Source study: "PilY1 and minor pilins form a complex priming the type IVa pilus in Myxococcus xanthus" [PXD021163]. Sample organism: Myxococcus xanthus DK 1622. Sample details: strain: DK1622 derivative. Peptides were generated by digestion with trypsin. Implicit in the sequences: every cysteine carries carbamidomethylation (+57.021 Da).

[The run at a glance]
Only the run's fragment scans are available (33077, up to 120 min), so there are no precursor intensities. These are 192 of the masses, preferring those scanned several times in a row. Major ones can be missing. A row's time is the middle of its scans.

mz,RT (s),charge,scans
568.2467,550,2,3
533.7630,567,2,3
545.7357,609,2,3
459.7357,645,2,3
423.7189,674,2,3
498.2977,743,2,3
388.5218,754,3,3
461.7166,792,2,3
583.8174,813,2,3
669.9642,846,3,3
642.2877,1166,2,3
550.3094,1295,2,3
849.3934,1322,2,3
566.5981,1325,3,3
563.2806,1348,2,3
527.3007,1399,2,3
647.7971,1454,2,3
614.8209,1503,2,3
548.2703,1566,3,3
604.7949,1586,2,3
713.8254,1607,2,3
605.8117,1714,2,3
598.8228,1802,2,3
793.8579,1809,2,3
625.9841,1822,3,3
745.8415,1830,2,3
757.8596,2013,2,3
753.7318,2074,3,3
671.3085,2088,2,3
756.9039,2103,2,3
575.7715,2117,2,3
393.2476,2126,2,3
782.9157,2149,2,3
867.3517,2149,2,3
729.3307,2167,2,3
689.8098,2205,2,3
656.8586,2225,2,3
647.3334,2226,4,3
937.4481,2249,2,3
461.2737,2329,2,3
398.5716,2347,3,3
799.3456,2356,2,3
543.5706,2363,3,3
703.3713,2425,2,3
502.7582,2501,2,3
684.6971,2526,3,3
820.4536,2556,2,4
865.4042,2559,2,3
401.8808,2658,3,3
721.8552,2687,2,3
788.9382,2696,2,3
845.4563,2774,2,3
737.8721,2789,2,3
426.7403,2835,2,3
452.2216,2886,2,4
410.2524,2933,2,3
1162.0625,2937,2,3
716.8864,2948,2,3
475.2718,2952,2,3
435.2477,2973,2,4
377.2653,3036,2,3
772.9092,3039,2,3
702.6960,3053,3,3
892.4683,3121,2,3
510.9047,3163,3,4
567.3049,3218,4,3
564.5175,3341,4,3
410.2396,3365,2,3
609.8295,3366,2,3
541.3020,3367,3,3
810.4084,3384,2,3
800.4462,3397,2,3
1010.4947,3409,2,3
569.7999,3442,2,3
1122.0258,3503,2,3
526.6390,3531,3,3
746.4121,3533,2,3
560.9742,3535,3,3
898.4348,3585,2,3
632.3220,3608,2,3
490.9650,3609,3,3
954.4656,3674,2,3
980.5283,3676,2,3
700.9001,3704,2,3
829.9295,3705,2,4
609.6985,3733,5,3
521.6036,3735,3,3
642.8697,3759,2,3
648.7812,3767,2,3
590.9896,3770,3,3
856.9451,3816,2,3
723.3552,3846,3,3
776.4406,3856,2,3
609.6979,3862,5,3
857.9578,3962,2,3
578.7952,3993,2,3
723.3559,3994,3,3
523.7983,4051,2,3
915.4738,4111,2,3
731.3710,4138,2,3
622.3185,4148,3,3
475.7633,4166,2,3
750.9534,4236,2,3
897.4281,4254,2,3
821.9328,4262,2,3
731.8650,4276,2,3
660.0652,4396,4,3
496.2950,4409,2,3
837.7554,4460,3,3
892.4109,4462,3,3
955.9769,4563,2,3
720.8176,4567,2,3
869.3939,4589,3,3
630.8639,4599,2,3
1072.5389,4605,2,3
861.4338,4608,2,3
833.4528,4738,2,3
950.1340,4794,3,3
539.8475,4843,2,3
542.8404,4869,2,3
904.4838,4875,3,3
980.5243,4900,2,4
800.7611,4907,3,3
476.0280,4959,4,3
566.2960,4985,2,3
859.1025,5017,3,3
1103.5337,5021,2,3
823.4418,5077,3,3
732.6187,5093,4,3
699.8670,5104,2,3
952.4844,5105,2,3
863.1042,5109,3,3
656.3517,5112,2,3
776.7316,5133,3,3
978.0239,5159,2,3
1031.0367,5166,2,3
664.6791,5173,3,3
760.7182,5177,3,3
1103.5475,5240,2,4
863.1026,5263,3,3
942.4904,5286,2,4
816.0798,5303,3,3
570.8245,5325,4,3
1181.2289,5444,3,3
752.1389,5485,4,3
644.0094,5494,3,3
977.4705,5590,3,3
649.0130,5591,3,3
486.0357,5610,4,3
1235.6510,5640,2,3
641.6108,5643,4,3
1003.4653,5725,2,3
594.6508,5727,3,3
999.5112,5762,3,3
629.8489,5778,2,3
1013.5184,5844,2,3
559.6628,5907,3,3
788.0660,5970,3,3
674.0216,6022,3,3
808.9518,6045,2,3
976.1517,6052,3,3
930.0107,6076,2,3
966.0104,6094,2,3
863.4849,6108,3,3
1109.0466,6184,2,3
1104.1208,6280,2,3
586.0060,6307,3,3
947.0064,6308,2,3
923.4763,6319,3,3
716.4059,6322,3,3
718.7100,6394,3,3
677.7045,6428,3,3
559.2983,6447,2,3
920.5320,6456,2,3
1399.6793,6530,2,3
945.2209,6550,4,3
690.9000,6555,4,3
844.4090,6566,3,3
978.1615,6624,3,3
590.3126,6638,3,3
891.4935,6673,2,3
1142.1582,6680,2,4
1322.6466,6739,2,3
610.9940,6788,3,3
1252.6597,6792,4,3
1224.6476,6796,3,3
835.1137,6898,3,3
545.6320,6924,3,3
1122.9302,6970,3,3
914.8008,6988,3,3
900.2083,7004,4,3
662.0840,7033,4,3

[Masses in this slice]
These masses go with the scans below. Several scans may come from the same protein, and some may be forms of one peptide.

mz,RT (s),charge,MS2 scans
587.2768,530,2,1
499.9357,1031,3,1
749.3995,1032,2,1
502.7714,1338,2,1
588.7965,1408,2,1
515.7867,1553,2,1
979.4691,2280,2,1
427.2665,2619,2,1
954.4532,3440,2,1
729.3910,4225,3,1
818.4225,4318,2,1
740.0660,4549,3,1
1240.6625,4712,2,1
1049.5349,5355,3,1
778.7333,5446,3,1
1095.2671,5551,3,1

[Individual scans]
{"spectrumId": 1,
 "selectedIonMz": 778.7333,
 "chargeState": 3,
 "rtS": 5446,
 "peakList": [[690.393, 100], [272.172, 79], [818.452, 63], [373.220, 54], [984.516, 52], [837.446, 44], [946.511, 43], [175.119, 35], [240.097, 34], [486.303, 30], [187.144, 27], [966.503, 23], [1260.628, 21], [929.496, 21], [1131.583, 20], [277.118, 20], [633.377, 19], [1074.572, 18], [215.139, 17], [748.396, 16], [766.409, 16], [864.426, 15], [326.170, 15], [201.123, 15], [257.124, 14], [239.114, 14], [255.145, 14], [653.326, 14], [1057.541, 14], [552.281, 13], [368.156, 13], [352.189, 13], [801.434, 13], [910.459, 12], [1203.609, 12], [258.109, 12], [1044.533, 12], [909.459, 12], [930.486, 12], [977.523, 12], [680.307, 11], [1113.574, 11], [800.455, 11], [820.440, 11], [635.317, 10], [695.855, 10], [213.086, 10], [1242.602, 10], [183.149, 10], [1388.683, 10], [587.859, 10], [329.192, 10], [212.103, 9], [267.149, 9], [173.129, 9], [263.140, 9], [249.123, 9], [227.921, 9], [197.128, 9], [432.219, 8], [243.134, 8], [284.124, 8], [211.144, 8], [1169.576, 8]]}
Fragment assignments: y1 +R = 175.119, y2 +P = 272.172, y3 +T = 373.220, y4 +L = 486.303, y5 +F = 633.377, y6 +G = 690.393, y7 +Q = 818.452, y8 +Q = 946.511, y9 +Q = 1074.572, y10 +E = 1203.609, b5 = 552.281, b6 +T = 653.326, b7 +L = 766.409, b8 +A = 837.446, b9 +F = 984.516, b10 +F = 1131.583, b11 +E = 1260.628, b12 +Q = 1388.683, y2-NH3 = 255.145, y9-NH3 = 1057.541, b2-H2O = 213.086, b3-H2O = 284.124, b6-H2O = 635.317, b7-H2O = 748.396, b9-H2O = 966.503, b10-H2O = 1113.574, TL-CO internal = 187.144, TL-H2O internal = 197.128, TL internal = 215.139, HT internal = 239.114, EQ-H2O internal = 240.097, FE-CO internal = 249.123, QQ internal = 257.124, EQ internal = 258.109, FE internal = 277.118
Top hit: ETALHTLAFFEQQQGFLTPR
Estimated probability: 99%
Source protein: Carboxypeptidase regulatory-like domain-containing protein (MXAN_4396, Q1D454)

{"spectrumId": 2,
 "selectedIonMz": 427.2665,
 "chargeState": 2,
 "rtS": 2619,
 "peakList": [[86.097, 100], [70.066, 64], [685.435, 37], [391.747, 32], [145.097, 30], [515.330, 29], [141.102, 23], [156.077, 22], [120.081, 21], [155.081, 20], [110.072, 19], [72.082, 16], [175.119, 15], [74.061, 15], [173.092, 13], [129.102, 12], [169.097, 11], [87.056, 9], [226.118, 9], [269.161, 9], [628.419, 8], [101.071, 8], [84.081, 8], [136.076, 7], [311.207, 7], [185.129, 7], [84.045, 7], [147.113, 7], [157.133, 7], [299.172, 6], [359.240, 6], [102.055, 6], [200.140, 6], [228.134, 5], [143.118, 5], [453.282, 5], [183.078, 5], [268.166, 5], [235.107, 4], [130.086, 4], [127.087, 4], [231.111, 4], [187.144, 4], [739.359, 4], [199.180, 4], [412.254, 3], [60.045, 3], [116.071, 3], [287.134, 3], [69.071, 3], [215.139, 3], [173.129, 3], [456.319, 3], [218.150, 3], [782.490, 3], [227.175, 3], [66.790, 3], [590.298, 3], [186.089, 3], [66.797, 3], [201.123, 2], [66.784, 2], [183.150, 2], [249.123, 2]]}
Fragment assignments: y1 +R = 175.119, y3 +AL = 359.240, y5 +GV = 515.330, y6 +L = 628.419, y7 +G = 685.435, y8 +P = 782.490, y8²⁺ = 391.747, b2 +AP = 169.097, b3 +G = 226.118, a2 = 141.102, PG-CO internal = 127.087, PG internal = 155.081, AL-CO internal = 157.133, AL internal = 185.129, GLG internal = 228.134, PGL internal = 268.166, imm P = 70.066, imm V = 72.082, imm L/I = 86.097
Top hit: APGLGVALR
Estimated probability: 99%
Source protein: Carboxypeptidase regulatory-like domain-containing protein (MXAN_4396, Q1D454)

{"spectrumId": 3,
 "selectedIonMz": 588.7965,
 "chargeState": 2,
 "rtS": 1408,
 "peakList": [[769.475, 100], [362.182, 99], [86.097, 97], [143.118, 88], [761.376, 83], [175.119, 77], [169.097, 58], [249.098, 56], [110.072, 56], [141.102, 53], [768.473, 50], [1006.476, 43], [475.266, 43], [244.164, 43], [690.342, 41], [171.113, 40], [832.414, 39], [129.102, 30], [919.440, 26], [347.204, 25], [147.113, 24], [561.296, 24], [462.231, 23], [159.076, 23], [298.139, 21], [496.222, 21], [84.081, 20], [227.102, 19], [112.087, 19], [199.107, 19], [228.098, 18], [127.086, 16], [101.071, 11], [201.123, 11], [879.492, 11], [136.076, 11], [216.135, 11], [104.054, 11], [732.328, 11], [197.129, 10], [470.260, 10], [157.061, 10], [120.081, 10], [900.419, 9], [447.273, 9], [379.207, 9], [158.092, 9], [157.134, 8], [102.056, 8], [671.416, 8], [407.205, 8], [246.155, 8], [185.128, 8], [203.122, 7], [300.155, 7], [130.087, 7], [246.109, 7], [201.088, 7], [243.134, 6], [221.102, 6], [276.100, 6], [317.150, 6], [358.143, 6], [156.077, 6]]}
Fragment assignments: y1 +R = 175.119, y2 +A = 246.155, y3 +T = 347.204, y4 +D = 462.231, y5 +V = 561.296, y6 +E = 690.342, y7 +A = 761.376, y8 +A = 832.414, y9 +S = 919.440, y10 +S = 1006.476, b2 +GL = 171.113, y1-NH3 = 158.092, a2 = 143.118, SSA-H2O internal = 228.098, SSA internal = 246.109, AEV internal = 300.155, imm L/I = 86.097, imm E = 102.056, imm R-NH3 = 112.087
Top hit: GLSSAAEVDTAR
Estimated probability: 99%
Source protein: Efflux transporter, RND family, MFP subunit (MXAN_4175, Q1D4S3)

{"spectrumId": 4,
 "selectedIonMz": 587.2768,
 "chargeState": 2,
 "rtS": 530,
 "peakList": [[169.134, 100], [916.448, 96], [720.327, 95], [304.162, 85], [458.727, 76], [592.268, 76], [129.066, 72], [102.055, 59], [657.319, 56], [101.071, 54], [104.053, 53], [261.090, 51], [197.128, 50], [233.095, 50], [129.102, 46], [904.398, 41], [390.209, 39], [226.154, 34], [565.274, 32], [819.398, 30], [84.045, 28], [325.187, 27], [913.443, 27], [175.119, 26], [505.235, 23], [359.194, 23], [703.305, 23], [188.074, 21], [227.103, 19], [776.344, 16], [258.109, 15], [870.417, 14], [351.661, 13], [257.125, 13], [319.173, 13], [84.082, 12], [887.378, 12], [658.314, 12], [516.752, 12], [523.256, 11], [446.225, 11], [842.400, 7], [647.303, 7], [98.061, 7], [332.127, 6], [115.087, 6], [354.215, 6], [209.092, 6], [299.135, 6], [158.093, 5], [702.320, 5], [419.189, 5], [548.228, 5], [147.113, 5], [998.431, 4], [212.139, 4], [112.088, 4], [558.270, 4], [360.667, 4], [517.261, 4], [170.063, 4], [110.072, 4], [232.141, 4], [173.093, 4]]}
Fragment assignments: y1 +R = 175.119, y2 +G = 232.141, y3 +S = 319.173, y4 +A = 390.209, y5 +D = 505.235, y6 +S = 592.268, y7 +Q = 720.327, y7²⁺ = 360.667, y8 +V = 819.398, y9 +P = 916.448, y9²⁺ = 458.727, b2 +GA = 129.066, b3 +E = 258.109, y1-NH3 = 158.093, y7-H2O = 702.320, y7-NH3 = 703.305, y7-H2O²⁺ = 351.661, a2 = 101.071, PV-CO internal = 169.134, PV internal = 197.128, EP-H2O internal = 209.092, EP internal = 227.103, PVQ internal = 325.187, imm E-H2O = 84.045, imm E = 102.055, imm R-NH3 = 112.088
Top hit: GAEPVQSDASGR
Estimated probability: 99%
Source protein: Carboxypeptidase regulatory-like domain-containing protein (MXAN_4396, Q1D454)
Apparently also in the isolation window: MEAGQPNSPDK/2 at m/z 587.26, with y1 = 147.113, b2 = 261.090, b3 = 332.127, y3 = 359.194, y4 = 446.225, y6 = 657.319, y8 = 842.400, y9 = 913.443

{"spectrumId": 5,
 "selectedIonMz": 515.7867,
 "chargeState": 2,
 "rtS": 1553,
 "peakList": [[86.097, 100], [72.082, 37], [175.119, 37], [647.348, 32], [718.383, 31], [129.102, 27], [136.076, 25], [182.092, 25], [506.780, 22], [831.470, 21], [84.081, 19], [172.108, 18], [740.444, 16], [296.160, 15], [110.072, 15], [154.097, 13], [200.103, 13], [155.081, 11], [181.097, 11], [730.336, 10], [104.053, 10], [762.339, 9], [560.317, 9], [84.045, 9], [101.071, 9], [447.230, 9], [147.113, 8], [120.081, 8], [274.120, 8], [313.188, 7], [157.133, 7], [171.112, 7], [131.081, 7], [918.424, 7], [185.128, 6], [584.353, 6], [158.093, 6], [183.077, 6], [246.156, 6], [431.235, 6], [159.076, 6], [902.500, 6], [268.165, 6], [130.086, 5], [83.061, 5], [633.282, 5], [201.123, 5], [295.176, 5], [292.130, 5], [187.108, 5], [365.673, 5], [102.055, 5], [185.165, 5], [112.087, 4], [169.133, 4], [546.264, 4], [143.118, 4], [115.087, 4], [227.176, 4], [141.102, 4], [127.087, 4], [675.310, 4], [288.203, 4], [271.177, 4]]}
Fragment assignments: y1 +R = 175.119, y4 +NAS = 447.230, y5 +L = 560.317, y6 +S = 647.348, y7 +A = 718.383, y8 +L = 831.470, y9 +A = 902.500, b2 +QA = 200.103, b3 +L = 313.188, y1-NH3 = 158.093, b2-H2O = 182.092, b2-NH3 = 183.077, b3-H2O = 295.176, b3-NH3 = 296.160, a1 = 101.071, a2 = 172.108, parent-H2O²⁺ = 506.780, AS-CO internal = 131.081, AL-CO internal = 157.133, AS internal = 159.076, AL internal = 185.128, SL internal = 201.123, imm Q-NH3 = 84.045, imm L/I = 86.097, imm R-NH3 = 112.087
Top hit: QALASLNASR
Estimated probability: 99%
Source protein: Efflux transporter, RND family, MFP subunit (MXAN_4175, Q1D4S3)

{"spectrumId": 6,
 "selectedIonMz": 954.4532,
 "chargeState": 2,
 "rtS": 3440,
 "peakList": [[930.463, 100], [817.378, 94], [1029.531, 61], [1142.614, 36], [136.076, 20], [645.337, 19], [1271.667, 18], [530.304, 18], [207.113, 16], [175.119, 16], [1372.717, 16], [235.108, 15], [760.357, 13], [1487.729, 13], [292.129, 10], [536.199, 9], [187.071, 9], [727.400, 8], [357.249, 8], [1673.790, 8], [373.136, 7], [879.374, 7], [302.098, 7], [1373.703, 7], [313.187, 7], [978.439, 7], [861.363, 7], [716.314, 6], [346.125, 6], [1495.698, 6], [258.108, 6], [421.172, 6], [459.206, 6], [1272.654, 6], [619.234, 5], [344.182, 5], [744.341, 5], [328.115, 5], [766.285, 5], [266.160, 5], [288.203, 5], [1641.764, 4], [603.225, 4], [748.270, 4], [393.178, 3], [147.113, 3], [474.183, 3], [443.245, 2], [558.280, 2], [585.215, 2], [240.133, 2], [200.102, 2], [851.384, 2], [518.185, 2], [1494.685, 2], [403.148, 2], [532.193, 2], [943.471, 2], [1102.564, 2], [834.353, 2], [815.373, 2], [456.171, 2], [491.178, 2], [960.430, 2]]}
Fragment assignments: y1 +R = 175.119, y2 +I = 288.203, y4 +NQ = 530.304, y5 +D = 645.337, y6 +D = 760.357, y7 +G = 817.378, y8 +L = 930.463, y9 +V = 1029.531, y10 +L = 1142.614, y11 +E = 1271.667, y12 +T = 1372.717, y13 +D = 1487.729, y15 +GE = 1673.790, b2 +YA = 235.108, b3 +G = 292.129, b4 +E = 421.172, b5 +D = 536.199, b7 +TE = 766.285, b8 +L = 879.374, b9 +V = 978.439, b5-H2O = 518.185, b6-H2O = 619.234, b8-H2O = 861.363, b9-H2O = 960.430, a2 = 207.113, a4 = 393.178, GE internal = 187.071, AGE internal = 258.108, GED internal = 302.098, EDT-H2O internal = 328.115, TEL internal = 344.182, EDT internal = 346.125, AGED internal = 373.136, GEDT internal = 403.148, DTEL internal = 459.206, imm Y = 136.076
Top hit: YAGEDTELVLGDDNQIR
Estimated probability: 99%
Source protein: Acyl-[acyl-carrier-protein]--UDP-N-acetylglucosamine O-acyltransferase (lpxA, Q1D387)

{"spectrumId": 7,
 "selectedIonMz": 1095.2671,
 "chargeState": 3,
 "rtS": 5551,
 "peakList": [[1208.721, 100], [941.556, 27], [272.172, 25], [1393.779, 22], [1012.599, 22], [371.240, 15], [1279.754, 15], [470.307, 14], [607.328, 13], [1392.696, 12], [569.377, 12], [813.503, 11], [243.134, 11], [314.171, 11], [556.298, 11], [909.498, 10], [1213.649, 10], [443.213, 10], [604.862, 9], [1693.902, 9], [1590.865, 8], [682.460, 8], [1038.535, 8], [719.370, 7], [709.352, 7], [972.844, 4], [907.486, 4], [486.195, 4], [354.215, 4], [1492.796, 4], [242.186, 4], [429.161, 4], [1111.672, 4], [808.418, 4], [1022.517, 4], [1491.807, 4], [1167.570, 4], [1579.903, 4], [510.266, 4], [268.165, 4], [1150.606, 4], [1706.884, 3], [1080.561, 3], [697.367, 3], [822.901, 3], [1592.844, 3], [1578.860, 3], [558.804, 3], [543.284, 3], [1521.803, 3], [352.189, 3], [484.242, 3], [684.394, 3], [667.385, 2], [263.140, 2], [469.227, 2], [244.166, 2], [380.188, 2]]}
Fragment assignments: y2 +PR = 272.172, y3 +V = 371.240, y4 +V = 470.307, y5 +V = 569.377, y6 +L = 682.460, y7 +M = 813.503, y9 +GA = 941.556, y10 +A = 1012.599, y11 +V = 1111.672, y12 +P = 1208.721, y12²⁺ = 604.862, y13 +A = 1279.754, y16 +GQN = 1578.860, y17 +D = 1693.902, b2 +LE = 243.134, b3 +A = 314.171, b4 +E = 443.213, b5 +L = 556.298, b6 +K = 684.394, b9 +PGA = 909.498, b15 = 1491.807, b16 +V = 1590.865, b21²⁺ = 1038.535, y3-NH3 = 354.215, LK internal = 242.186, APV internal = 268.165, PLSGE internal = 484.242
Top hit: LEAELKPGAPLSGEVVDGQNAPVAGAMLVVVPR
Estimated probability: 99%
Source protein: Carboxypeptidase regulatory-like domain-containing protein (MXAN_4396, Q1D454)

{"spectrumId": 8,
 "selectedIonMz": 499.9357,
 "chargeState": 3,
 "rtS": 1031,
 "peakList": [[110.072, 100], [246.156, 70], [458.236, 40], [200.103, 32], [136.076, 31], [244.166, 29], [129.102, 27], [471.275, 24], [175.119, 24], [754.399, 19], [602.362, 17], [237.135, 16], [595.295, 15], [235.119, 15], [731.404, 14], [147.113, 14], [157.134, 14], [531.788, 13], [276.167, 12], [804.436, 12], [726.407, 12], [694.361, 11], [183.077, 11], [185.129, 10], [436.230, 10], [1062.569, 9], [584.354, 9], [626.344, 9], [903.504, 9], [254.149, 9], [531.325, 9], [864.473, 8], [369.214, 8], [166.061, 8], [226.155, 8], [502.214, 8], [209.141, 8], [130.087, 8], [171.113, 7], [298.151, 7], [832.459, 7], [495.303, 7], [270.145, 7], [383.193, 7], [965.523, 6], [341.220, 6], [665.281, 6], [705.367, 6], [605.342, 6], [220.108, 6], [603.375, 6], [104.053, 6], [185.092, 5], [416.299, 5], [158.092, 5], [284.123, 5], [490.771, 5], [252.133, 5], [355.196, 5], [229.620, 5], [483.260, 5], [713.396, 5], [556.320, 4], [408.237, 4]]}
Fragment assignments: y1 +R = 175.119, y2 +A = 246.156, y4 +PD = 458.236, y4²⁺ = 229.620, y5 +H = 595.295, y5²⁺ = 298.151, y6 +V = 694.361, y8 +AV = 864.473, y9 +T = 965.523, y9²⁺ = 483.260, y10 +P = 1062.569, y10²⁺ = 531.788, b2 +AQ = 200.103, b4 +VH = 436.230, b7 +PTA = 705.367, b8 +V = 804.436, b9 +V = 903.504, y1-NH3 = 158.092, b2-NH3 = 183.077, a4 = 408.237, AV internal = 171.113, VH-CO internal = 209.141, HP internal = 235.119, VH internal = 237.135, PTA-H2O internal = 252.133, PTA internal = 270.145, PDA internal = 284.123, PTAV internal = 369.214, PTAVVH internal = 605.342, imm H = 110.072
Top hit: AQVHPTAVVHPDAR
Estimated probability: 99%
Source protein: Acyl-[acyl-carrier-protein]--UDP-N-acetylglucosamine O-acyltransferase (lpxA, Q1D387)
Apparently also in the isolation window: KEEDYTEADRLK/3 at m/z 499.58, with y1 = 147.113, y3 = 416.299, b4 = 502.214, y4 = 531.325, y5 = 602.362, b5 = 665.281, y6 = 731.404

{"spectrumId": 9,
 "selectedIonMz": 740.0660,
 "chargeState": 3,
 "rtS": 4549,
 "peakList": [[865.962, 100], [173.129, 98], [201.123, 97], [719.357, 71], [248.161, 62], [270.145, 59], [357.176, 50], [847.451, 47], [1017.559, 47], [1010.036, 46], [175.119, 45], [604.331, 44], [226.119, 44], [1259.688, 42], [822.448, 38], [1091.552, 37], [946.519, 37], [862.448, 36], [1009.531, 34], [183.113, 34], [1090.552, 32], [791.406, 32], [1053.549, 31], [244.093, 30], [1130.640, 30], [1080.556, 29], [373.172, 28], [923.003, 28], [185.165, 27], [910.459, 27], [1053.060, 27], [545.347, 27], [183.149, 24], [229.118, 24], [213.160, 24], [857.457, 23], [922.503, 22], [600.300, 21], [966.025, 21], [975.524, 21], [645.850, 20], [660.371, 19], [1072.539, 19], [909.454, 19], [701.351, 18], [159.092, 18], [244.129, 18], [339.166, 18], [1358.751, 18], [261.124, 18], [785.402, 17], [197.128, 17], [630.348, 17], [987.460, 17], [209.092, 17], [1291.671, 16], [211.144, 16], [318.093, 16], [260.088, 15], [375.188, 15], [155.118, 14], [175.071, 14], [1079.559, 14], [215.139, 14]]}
Fragment assignments: y2 +TK = 248.161, y6 = 604.331, y7 +D = 719.357, y8 +K = 847.451, y9 +V = 946.519, y10 +A = 1017.559, y11 +L = 1130.640, y12 +E = 1259.688, y12²⁺ = 630.348, y13 +V = 1358.751, y16²⁺ +GDL = 822.448, y17²⁺ +S = 865.962, y18²⁺ +L = 922.503, y19²⁺ +S = 966.025, y20²⁺ +S = 1009.531, y21²⁺ +S = 1053.060, b2 +IS = 201.123, b4 +SS = 375.188, y7-H2O = 701.351, y17-NH3²⁺ = 857.457, b2-H2O = 183.113, b3-H2O = 270.145, b4-H2O = 357.176, a2 = 173.129, SS internal = 175.071, LV-CO internal = 185.165, LV internal = 213.160, DL internal = 229.118, SGD internal = 260.088, LSGD internal = 373.172, y18²⁺ isotope = 923.003, y20²⁺ isotope = 1010.036
Top hit: ISSSLSGDLVELAVKDGEAVTK
Estimated probability: 99%
Source protein: Efflux transporter, RND family, MFP subunit (MXAN_4175, Q1D4S3)
Apparently also in the isolation window: DKSDDMYASIDLAMDKIER/3 at m/z 739.34, with y1 = 175.119, b2 = 244.129, y5 = 660.371, y6 = 791.406, y7 = 862.448, y8 = 975.524, y9 = 1090.552

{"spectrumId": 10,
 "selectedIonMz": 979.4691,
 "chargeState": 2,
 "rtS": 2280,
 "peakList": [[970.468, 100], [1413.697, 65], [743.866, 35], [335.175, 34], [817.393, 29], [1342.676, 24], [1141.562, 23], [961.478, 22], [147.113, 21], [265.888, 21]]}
Fragment assignments: y1 +K = 147.113, y3 +GM = 335.175, y8 = 817.393, y14²⁺ = 743.866, b10 = 1141.562, parent-H2O²⁺ = 970.468
Top hit: ELNDGDIVREPEQGAGMK
Estimated probability: 60%
Source protein: Efflux transporter, RND family, MFP subunit (MXAN_4175, Q1D4S3), if the peptide is right

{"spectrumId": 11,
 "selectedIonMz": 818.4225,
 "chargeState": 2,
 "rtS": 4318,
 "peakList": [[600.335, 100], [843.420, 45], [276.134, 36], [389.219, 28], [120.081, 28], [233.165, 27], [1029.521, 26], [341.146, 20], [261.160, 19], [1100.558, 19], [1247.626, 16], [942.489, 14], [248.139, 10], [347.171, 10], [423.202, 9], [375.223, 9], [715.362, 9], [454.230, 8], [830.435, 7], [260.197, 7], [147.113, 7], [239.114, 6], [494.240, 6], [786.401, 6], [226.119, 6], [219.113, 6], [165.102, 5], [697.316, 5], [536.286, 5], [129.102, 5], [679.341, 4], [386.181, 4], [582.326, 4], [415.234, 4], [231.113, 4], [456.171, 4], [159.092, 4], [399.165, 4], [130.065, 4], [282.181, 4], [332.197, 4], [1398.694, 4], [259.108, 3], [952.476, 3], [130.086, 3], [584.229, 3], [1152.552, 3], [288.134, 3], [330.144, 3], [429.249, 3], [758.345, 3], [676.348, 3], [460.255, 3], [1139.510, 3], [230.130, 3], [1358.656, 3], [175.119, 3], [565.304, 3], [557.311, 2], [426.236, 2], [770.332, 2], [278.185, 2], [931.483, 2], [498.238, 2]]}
Fragment assignments: y1 +K = 147.113, y2 +L = 260.197, y3 +D = 375.223, y5 +PQ = 600.335, y6 +D = 715.362, y7 +A = 786.401, y8 +G = 843.420, y9 +V = 942.489, y10 +S = 1029.521, y11 +A = 1100.558, y12 +F = 1247.626, b2 +IF = 261.160, b3 +Q = 389.219, b4 +F = 536.286, y1-H2O = 129.102, y1-NH3 = 130.086, y5-H2O = 582.326, y13-H2O²⁺ = 679.341, b6-H2O = 676.348, a2 = 233.165, FA internal = 219.113, PQ internal = 226.119, FQ-CO internal = 248.139, FQ internal = 276.134, DPQ internal = 341.146, QFA internal = 347.171, FQF internal = 423.202, PQDL internal = 454.230, DPQD internal = 456.171, FQFA internal = 494.240, imm F = 120.081
Top hit: IFQFASVGADPQDLK
Estimated probability: 99%
Source protein: Acyl-[acyl-carrier-protein]--UDP-N-acetylglucosamine O-acyltransferase (lpxA, Q1D387)
Apparently also in the isolation window: THFVAEPFVMATMR/2 at m/z 818.90, with y1 = 175.119, b2 = 239.114, b3 = 386.181, y8 = 952.476, y10 = 1152.552, y12 = 1398.694

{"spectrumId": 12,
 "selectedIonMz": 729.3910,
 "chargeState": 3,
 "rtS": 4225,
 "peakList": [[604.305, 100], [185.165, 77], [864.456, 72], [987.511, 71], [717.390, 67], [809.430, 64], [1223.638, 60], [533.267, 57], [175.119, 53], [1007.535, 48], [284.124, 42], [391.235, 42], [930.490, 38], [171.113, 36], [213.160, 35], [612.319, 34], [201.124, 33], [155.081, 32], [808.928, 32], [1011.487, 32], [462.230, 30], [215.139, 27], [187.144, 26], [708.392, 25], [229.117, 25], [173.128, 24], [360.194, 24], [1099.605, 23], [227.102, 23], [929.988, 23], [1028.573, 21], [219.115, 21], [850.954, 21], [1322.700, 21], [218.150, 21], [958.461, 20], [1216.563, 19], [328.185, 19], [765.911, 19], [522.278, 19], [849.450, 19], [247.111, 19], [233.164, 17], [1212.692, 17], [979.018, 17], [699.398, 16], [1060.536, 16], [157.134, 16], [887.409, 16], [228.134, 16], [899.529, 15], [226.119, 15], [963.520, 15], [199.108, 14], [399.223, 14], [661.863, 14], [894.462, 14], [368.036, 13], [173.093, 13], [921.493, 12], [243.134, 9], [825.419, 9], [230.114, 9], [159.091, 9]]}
Fragment assignments: y1 +R = 175.119, y4 +SAE = 462.230, y5 +A = 533.267, y6 +A = 604.305, y7 +L = 717.390, y8 +F = 864.456, y9 +V = 963.520, y17²⁺ = 850.954, y18²⁺ +S = 894.462, y19²⁺ +A = 929.988, y20²⁺ +D = 987.511, b2 +VL = 213.160, b3 +D = 328.185, b4 +A = 399.223, b13 = 1223.638, b13²⁺ = 612.319, b14 +V = 1322.700, b14²⁺ = 661.863, y19-NH3²⁺ = 921.493, a2 = 185.165, VA internal = 171.113, LD-CO internal = 201.124, VAG internal = 228.134, LD internal = 229.117, AAS internal = 230.114, y19²⁺ isotope = 930.490
Top hit: VLDASGRPVAGAEVFLAASAER
Estimated probability: 99%
Source protein: Carboxypeptidase regulatory-like domain-containing protein (MXAN_4396, Q1D454)

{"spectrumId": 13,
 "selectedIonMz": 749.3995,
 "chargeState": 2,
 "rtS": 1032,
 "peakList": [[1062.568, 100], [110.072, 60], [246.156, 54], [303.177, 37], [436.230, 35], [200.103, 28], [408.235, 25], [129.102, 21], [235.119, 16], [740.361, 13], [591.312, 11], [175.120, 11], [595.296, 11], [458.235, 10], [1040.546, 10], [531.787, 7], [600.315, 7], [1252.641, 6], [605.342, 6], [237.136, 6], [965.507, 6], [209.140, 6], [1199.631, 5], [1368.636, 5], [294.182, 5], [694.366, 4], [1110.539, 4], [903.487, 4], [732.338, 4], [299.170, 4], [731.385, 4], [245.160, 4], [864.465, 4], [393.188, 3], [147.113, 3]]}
Same neutral mass as scan 8, at another charge and at about the same time. The peaks in common include that scan's y2, y4, y5, y6, y8, y9, y10 and y10²⁺.
Fragment assignments: y1 +R = 175.120, y2 +A = 246.156, y4 +PD = 458.235, y5 +H = 595.296, y6 +V = 694.366, y8 +AV = 864.465, y9 +T = 965.507, y10 +P = 1062.568, y10²⁺ = 531.787, y11 +H = 1199.631, y11²⁺ = 600.315, b2 +AQ = 200.103, b3 +V = 299.170, b4 +H = 436.230, b9 = 903.487, b10 +H = 1040.546, b12 +PD = 1252.641, y11-H2O²⁺ = 591.312, a4 = 408.235, VH-CO internal = 209.140, HP internal = 235.119, VH internal = 237.136, PTAVVH internal = 605.342, imm H = 110.072
Top hit: AQVHPTAVVHPDAR
Estimated probability: 99%
Source protein: Acyl-[acyl-carrier-protein]--UDP-N-acetylglucosamine O-acyltransferase (lpxA, Q1D387)

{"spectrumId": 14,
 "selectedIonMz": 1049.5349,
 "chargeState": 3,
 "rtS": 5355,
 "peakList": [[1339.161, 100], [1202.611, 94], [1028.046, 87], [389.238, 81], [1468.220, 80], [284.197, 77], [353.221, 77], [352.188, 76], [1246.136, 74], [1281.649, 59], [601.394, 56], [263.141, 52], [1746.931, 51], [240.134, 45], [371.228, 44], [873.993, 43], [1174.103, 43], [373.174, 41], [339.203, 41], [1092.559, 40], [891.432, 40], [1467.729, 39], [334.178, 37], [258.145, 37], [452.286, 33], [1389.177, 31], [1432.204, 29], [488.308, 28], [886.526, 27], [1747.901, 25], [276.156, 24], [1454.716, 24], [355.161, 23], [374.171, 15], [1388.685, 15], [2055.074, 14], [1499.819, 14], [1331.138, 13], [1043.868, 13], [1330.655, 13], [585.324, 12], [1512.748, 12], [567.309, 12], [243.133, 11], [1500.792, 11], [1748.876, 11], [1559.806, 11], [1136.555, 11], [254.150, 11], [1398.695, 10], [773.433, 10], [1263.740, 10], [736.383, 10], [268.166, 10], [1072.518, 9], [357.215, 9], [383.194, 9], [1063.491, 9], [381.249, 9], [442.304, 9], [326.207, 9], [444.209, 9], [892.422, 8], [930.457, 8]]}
Fragment assignments: y2 +EK = 276.156, y3 +L = 389.238, y4 +V = 488.308, y5 +L = 601.394, y7 +GD = 773.433, y8 +L = 886.526, y14 = 1499.819, y19 = 2055.074, y19²⁺ = 1028.046, y20²⁺ +E = 1092.559, y21²⁺ +Y = 1174.103, y22²⁺ +G = 1202.611, y23²⁺ +S = 1246.136, y24²⁺ +A = 1281.649, y25²⁺ +D = 1339.161, y26²⁺ +V = 1388.685, y27²⁺ +S = 1432.204, y28²⁺ +A = 1467.729, b3 +VIA = 284.197, b4 +S = 371.228, b6 +VD = 585.324, y2-H2O = 258.145, y25-NH3²⁺ = 1330.655, b4-H2O = 353.221, b5-H2O = 452.286, b6-H2O = 567.309, parent-NH3³⁺ = 1043.868, LE internal = 243.133, ASVD internal = 373.174, y26²⁺ isotope = 1389.177, y28²⁺ isotope = 1468.220
Top hit: VIASVDASGYEPLMVDRPASSDLGDLVLEK
Estimated probability: 99%
Source protein: Carboxypeptidase regulatory-like domain-containing protein (MXAN_4396, Q1D454)

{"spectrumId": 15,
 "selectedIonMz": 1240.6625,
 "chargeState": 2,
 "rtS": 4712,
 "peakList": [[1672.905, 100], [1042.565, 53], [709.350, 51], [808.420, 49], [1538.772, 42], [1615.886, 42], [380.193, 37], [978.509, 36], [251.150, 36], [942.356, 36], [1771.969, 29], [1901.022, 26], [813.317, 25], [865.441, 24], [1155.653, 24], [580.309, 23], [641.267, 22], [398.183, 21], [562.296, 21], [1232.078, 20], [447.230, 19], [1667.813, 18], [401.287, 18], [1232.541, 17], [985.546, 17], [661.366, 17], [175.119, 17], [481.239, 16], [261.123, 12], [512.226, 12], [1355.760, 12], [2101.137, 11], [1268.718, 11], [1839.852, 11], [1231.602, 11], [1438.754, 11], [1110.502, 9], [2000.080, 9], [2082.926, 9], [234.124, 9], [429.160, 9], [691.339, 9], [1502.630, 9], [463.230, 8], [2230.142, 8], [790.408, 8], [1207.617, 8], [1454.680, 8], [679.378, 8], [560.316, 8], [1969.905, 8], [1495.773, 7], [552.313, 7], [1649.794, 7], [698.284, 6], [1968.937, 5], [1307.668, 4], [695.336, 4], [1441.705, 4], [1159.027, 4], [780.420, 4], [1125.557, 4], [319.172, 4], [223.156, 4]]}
Fragment assignments: y1 +R = 175.119, y3 +GS = 319.172, y5 +GA = 447.230, y6 +I = 560.316, y7 +T = 661.366, y10 +PQV = 985.546, y11 +G = 1042.565, y12 +I = 1155.653, y13 +I = 1268.718, y14 +S = 1355.760, y16 +PY = 1615.886, y17 +G = 1672.905, y18 +V = 1771.969, y19 +E = 1901.022, y20 +V = 2000.080, y21 +T = 2101.137, y22 +E = 2230.142, b2 +LH = 251.150, b3 +E = 380.193, b4 +T = 481.239, b5 +V = 580.309, b6 +E = 709.350, b7 +V = 808.420, b8 +G = 865.441, b10 +PY = 1125.557, b13 +SII = 1438.754, b14 +G = 1495.773, b4-H2O = 463.230, b5-H2O = 562.296, b6-H2O = 691.339, b7-H2O = 790.408, b12-H2O = 1307.668, a2 = 223.156, a5 = 552.313, a7 = 780.420, PY internal = 261.123
Top hit: LHETVEVGPYSIIGPQVTIGAGSR
Estimated probability: 99%
Source protein: Acyl-[acyl-carrier-protein]--UDP-N-acetylglucosamine O-acyltransferase (lpxA, Q1D387)

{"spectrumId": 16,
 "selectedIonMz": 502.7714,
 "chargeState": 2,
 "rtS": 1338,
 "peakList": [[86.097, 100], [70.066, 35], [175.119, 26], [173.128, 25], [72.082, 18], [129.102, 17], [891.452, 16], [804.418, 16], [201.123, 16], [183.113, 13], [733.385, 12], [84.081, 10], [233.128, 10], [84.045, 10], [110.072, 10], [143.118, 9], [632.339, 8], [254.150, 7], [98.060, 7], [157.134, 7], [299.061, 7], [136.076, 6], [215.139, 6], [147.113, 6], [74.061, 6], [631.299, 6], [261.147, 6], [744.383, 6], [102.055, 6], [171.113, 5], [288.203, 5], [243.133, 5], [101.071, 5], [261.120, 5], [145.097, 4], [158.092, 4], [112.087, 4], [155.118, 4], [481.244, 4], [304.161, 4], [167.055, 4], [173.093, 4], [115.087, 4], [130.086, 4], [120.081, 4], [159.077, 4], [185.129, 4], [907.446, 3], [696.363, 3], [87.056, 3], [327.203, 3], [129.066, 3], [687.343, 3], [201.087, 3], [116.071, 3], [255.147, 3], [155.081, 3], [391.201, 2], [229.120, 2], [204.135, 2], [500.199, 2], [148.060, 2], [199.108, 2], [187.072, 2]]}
Fragment assignments: y1 +R = 175.119, y2 +E = 304.161, y5 +QSL = 632.339, y6 +T = 733.385, y7 +A = 804.418, y8 +S = 891.452, b2 +LS = 201.123, y1-NH3 = 158.092, b2-H2O = 183.113, b3-H2O = 254.150, a2 = 173.128, AT-CO internal = 145.097, AT-H2O internal = 155.081, SA internal = 159.077, AT internal = 173.093, LE-CO internal = 215.139, LE internal = 243.133, imm T = 74.061, imm E-H2O = 84.045, imm L/I = 86.097, imm Q = 101.071, imm E = 102.055, imm R-NH3 = 112.087
Top hit: LSATQSLER
Estimated probability: 99%
Source protein: Carboxypeptidase regulatory-like domain-containing protein (MXAN_4396, Q1D454)

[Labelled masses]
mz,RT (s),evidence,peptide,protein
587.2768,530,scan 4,GAEPVQSDASGR,Carboxypeptidase regulatory-like domain-containing protein (Q1D454)
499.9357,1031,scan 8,AQVHPTAVVHPDAR,lpxA
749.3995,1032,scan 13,AQVHPTAVVHPDAR,lpxA
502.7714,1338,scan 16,LSATQSLER,Carboxypeptidase regulatory-like domain-containing protein (Q1D454)
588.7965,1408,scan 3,GLSSAAEVDTAR,"Efflux transporter, RND family, MFP subunit (Q1D4S3)"
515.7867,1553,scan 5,QALASLNASR,"Efflux transporter, RND family, MFP subunit (Q1D4S3)"
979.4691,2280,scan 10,ELNDGDIVREPEQGAGMK (uncertain),"Efflux transporter, RND family, MFP subunit (Q1D4S3), if the peptide is right"
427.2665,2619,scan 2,APGLGVALR,Carboxypeptidase regulatory-like domain-containing protein (Q1D454)
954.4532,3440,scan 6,YAGEDTELVLGDDNQIR,lpxA
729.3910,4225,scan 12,VLDASGRPVAGAEVFLAASAER,Carboxypeptidase regulatory-like domain-containing protein (Q1D454)
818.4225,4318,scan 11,IFQFASVGADPQDLK,lpxA
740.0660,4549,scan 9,ISSSLSGDLVELAVKDGEAVTK,"Efflux transporter, RND family, MFP subunit (Q1D4S3)"
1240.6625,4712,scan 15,LHETVEVGPYSIIGPQVTIGAGSR,lpxA
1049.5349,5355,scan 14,VIASVDASGYEPLMVDRPASSDLGDLVLEK,Carboxypeptidase regulatory-like domain-containing protein (Q1D454)
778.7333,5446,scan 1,ETALHTLAFFEQQQGFLTPR,Carboxypeptidase regulatory-like domain-containing protein (Q1D454)
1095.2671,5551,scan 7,LEAELKPGAPLSGEVVDGQNAPVAGAMLVVVPR,Carboxypeptidase regulatory-like domain-containing protein (Q1D454)

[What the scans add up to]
- Scans 1, 2, 4, 7, 12, 14 and 16: 7 peptides of Carboxypeptidase regulatory-like domain-containing protein (MXAN_4396, Q1D454). These scans cover residues 63-84, 105-124, 151-159, 573-617, 703-732 and 790-798 of its 989 residues.
- Scans 3, 5 and 9: 3 peptides of Efflux transporter, RND family, MFP subunit (MXAN_4175, Q1D4S3). These scans cover residues 62-83, 101-110 and 137-148 of its 419 residues. Scan 10 may belong here too.
- Scans 6, 8, 11, 13 and 15: 4 peptides of Acyl-[acyl-carrier-protein]--UDP-N-acetylglucosamine O-acyltransferase (lpxA, Q1D387). These scans cover residues 2-39 and 58-89 of its 258 residues.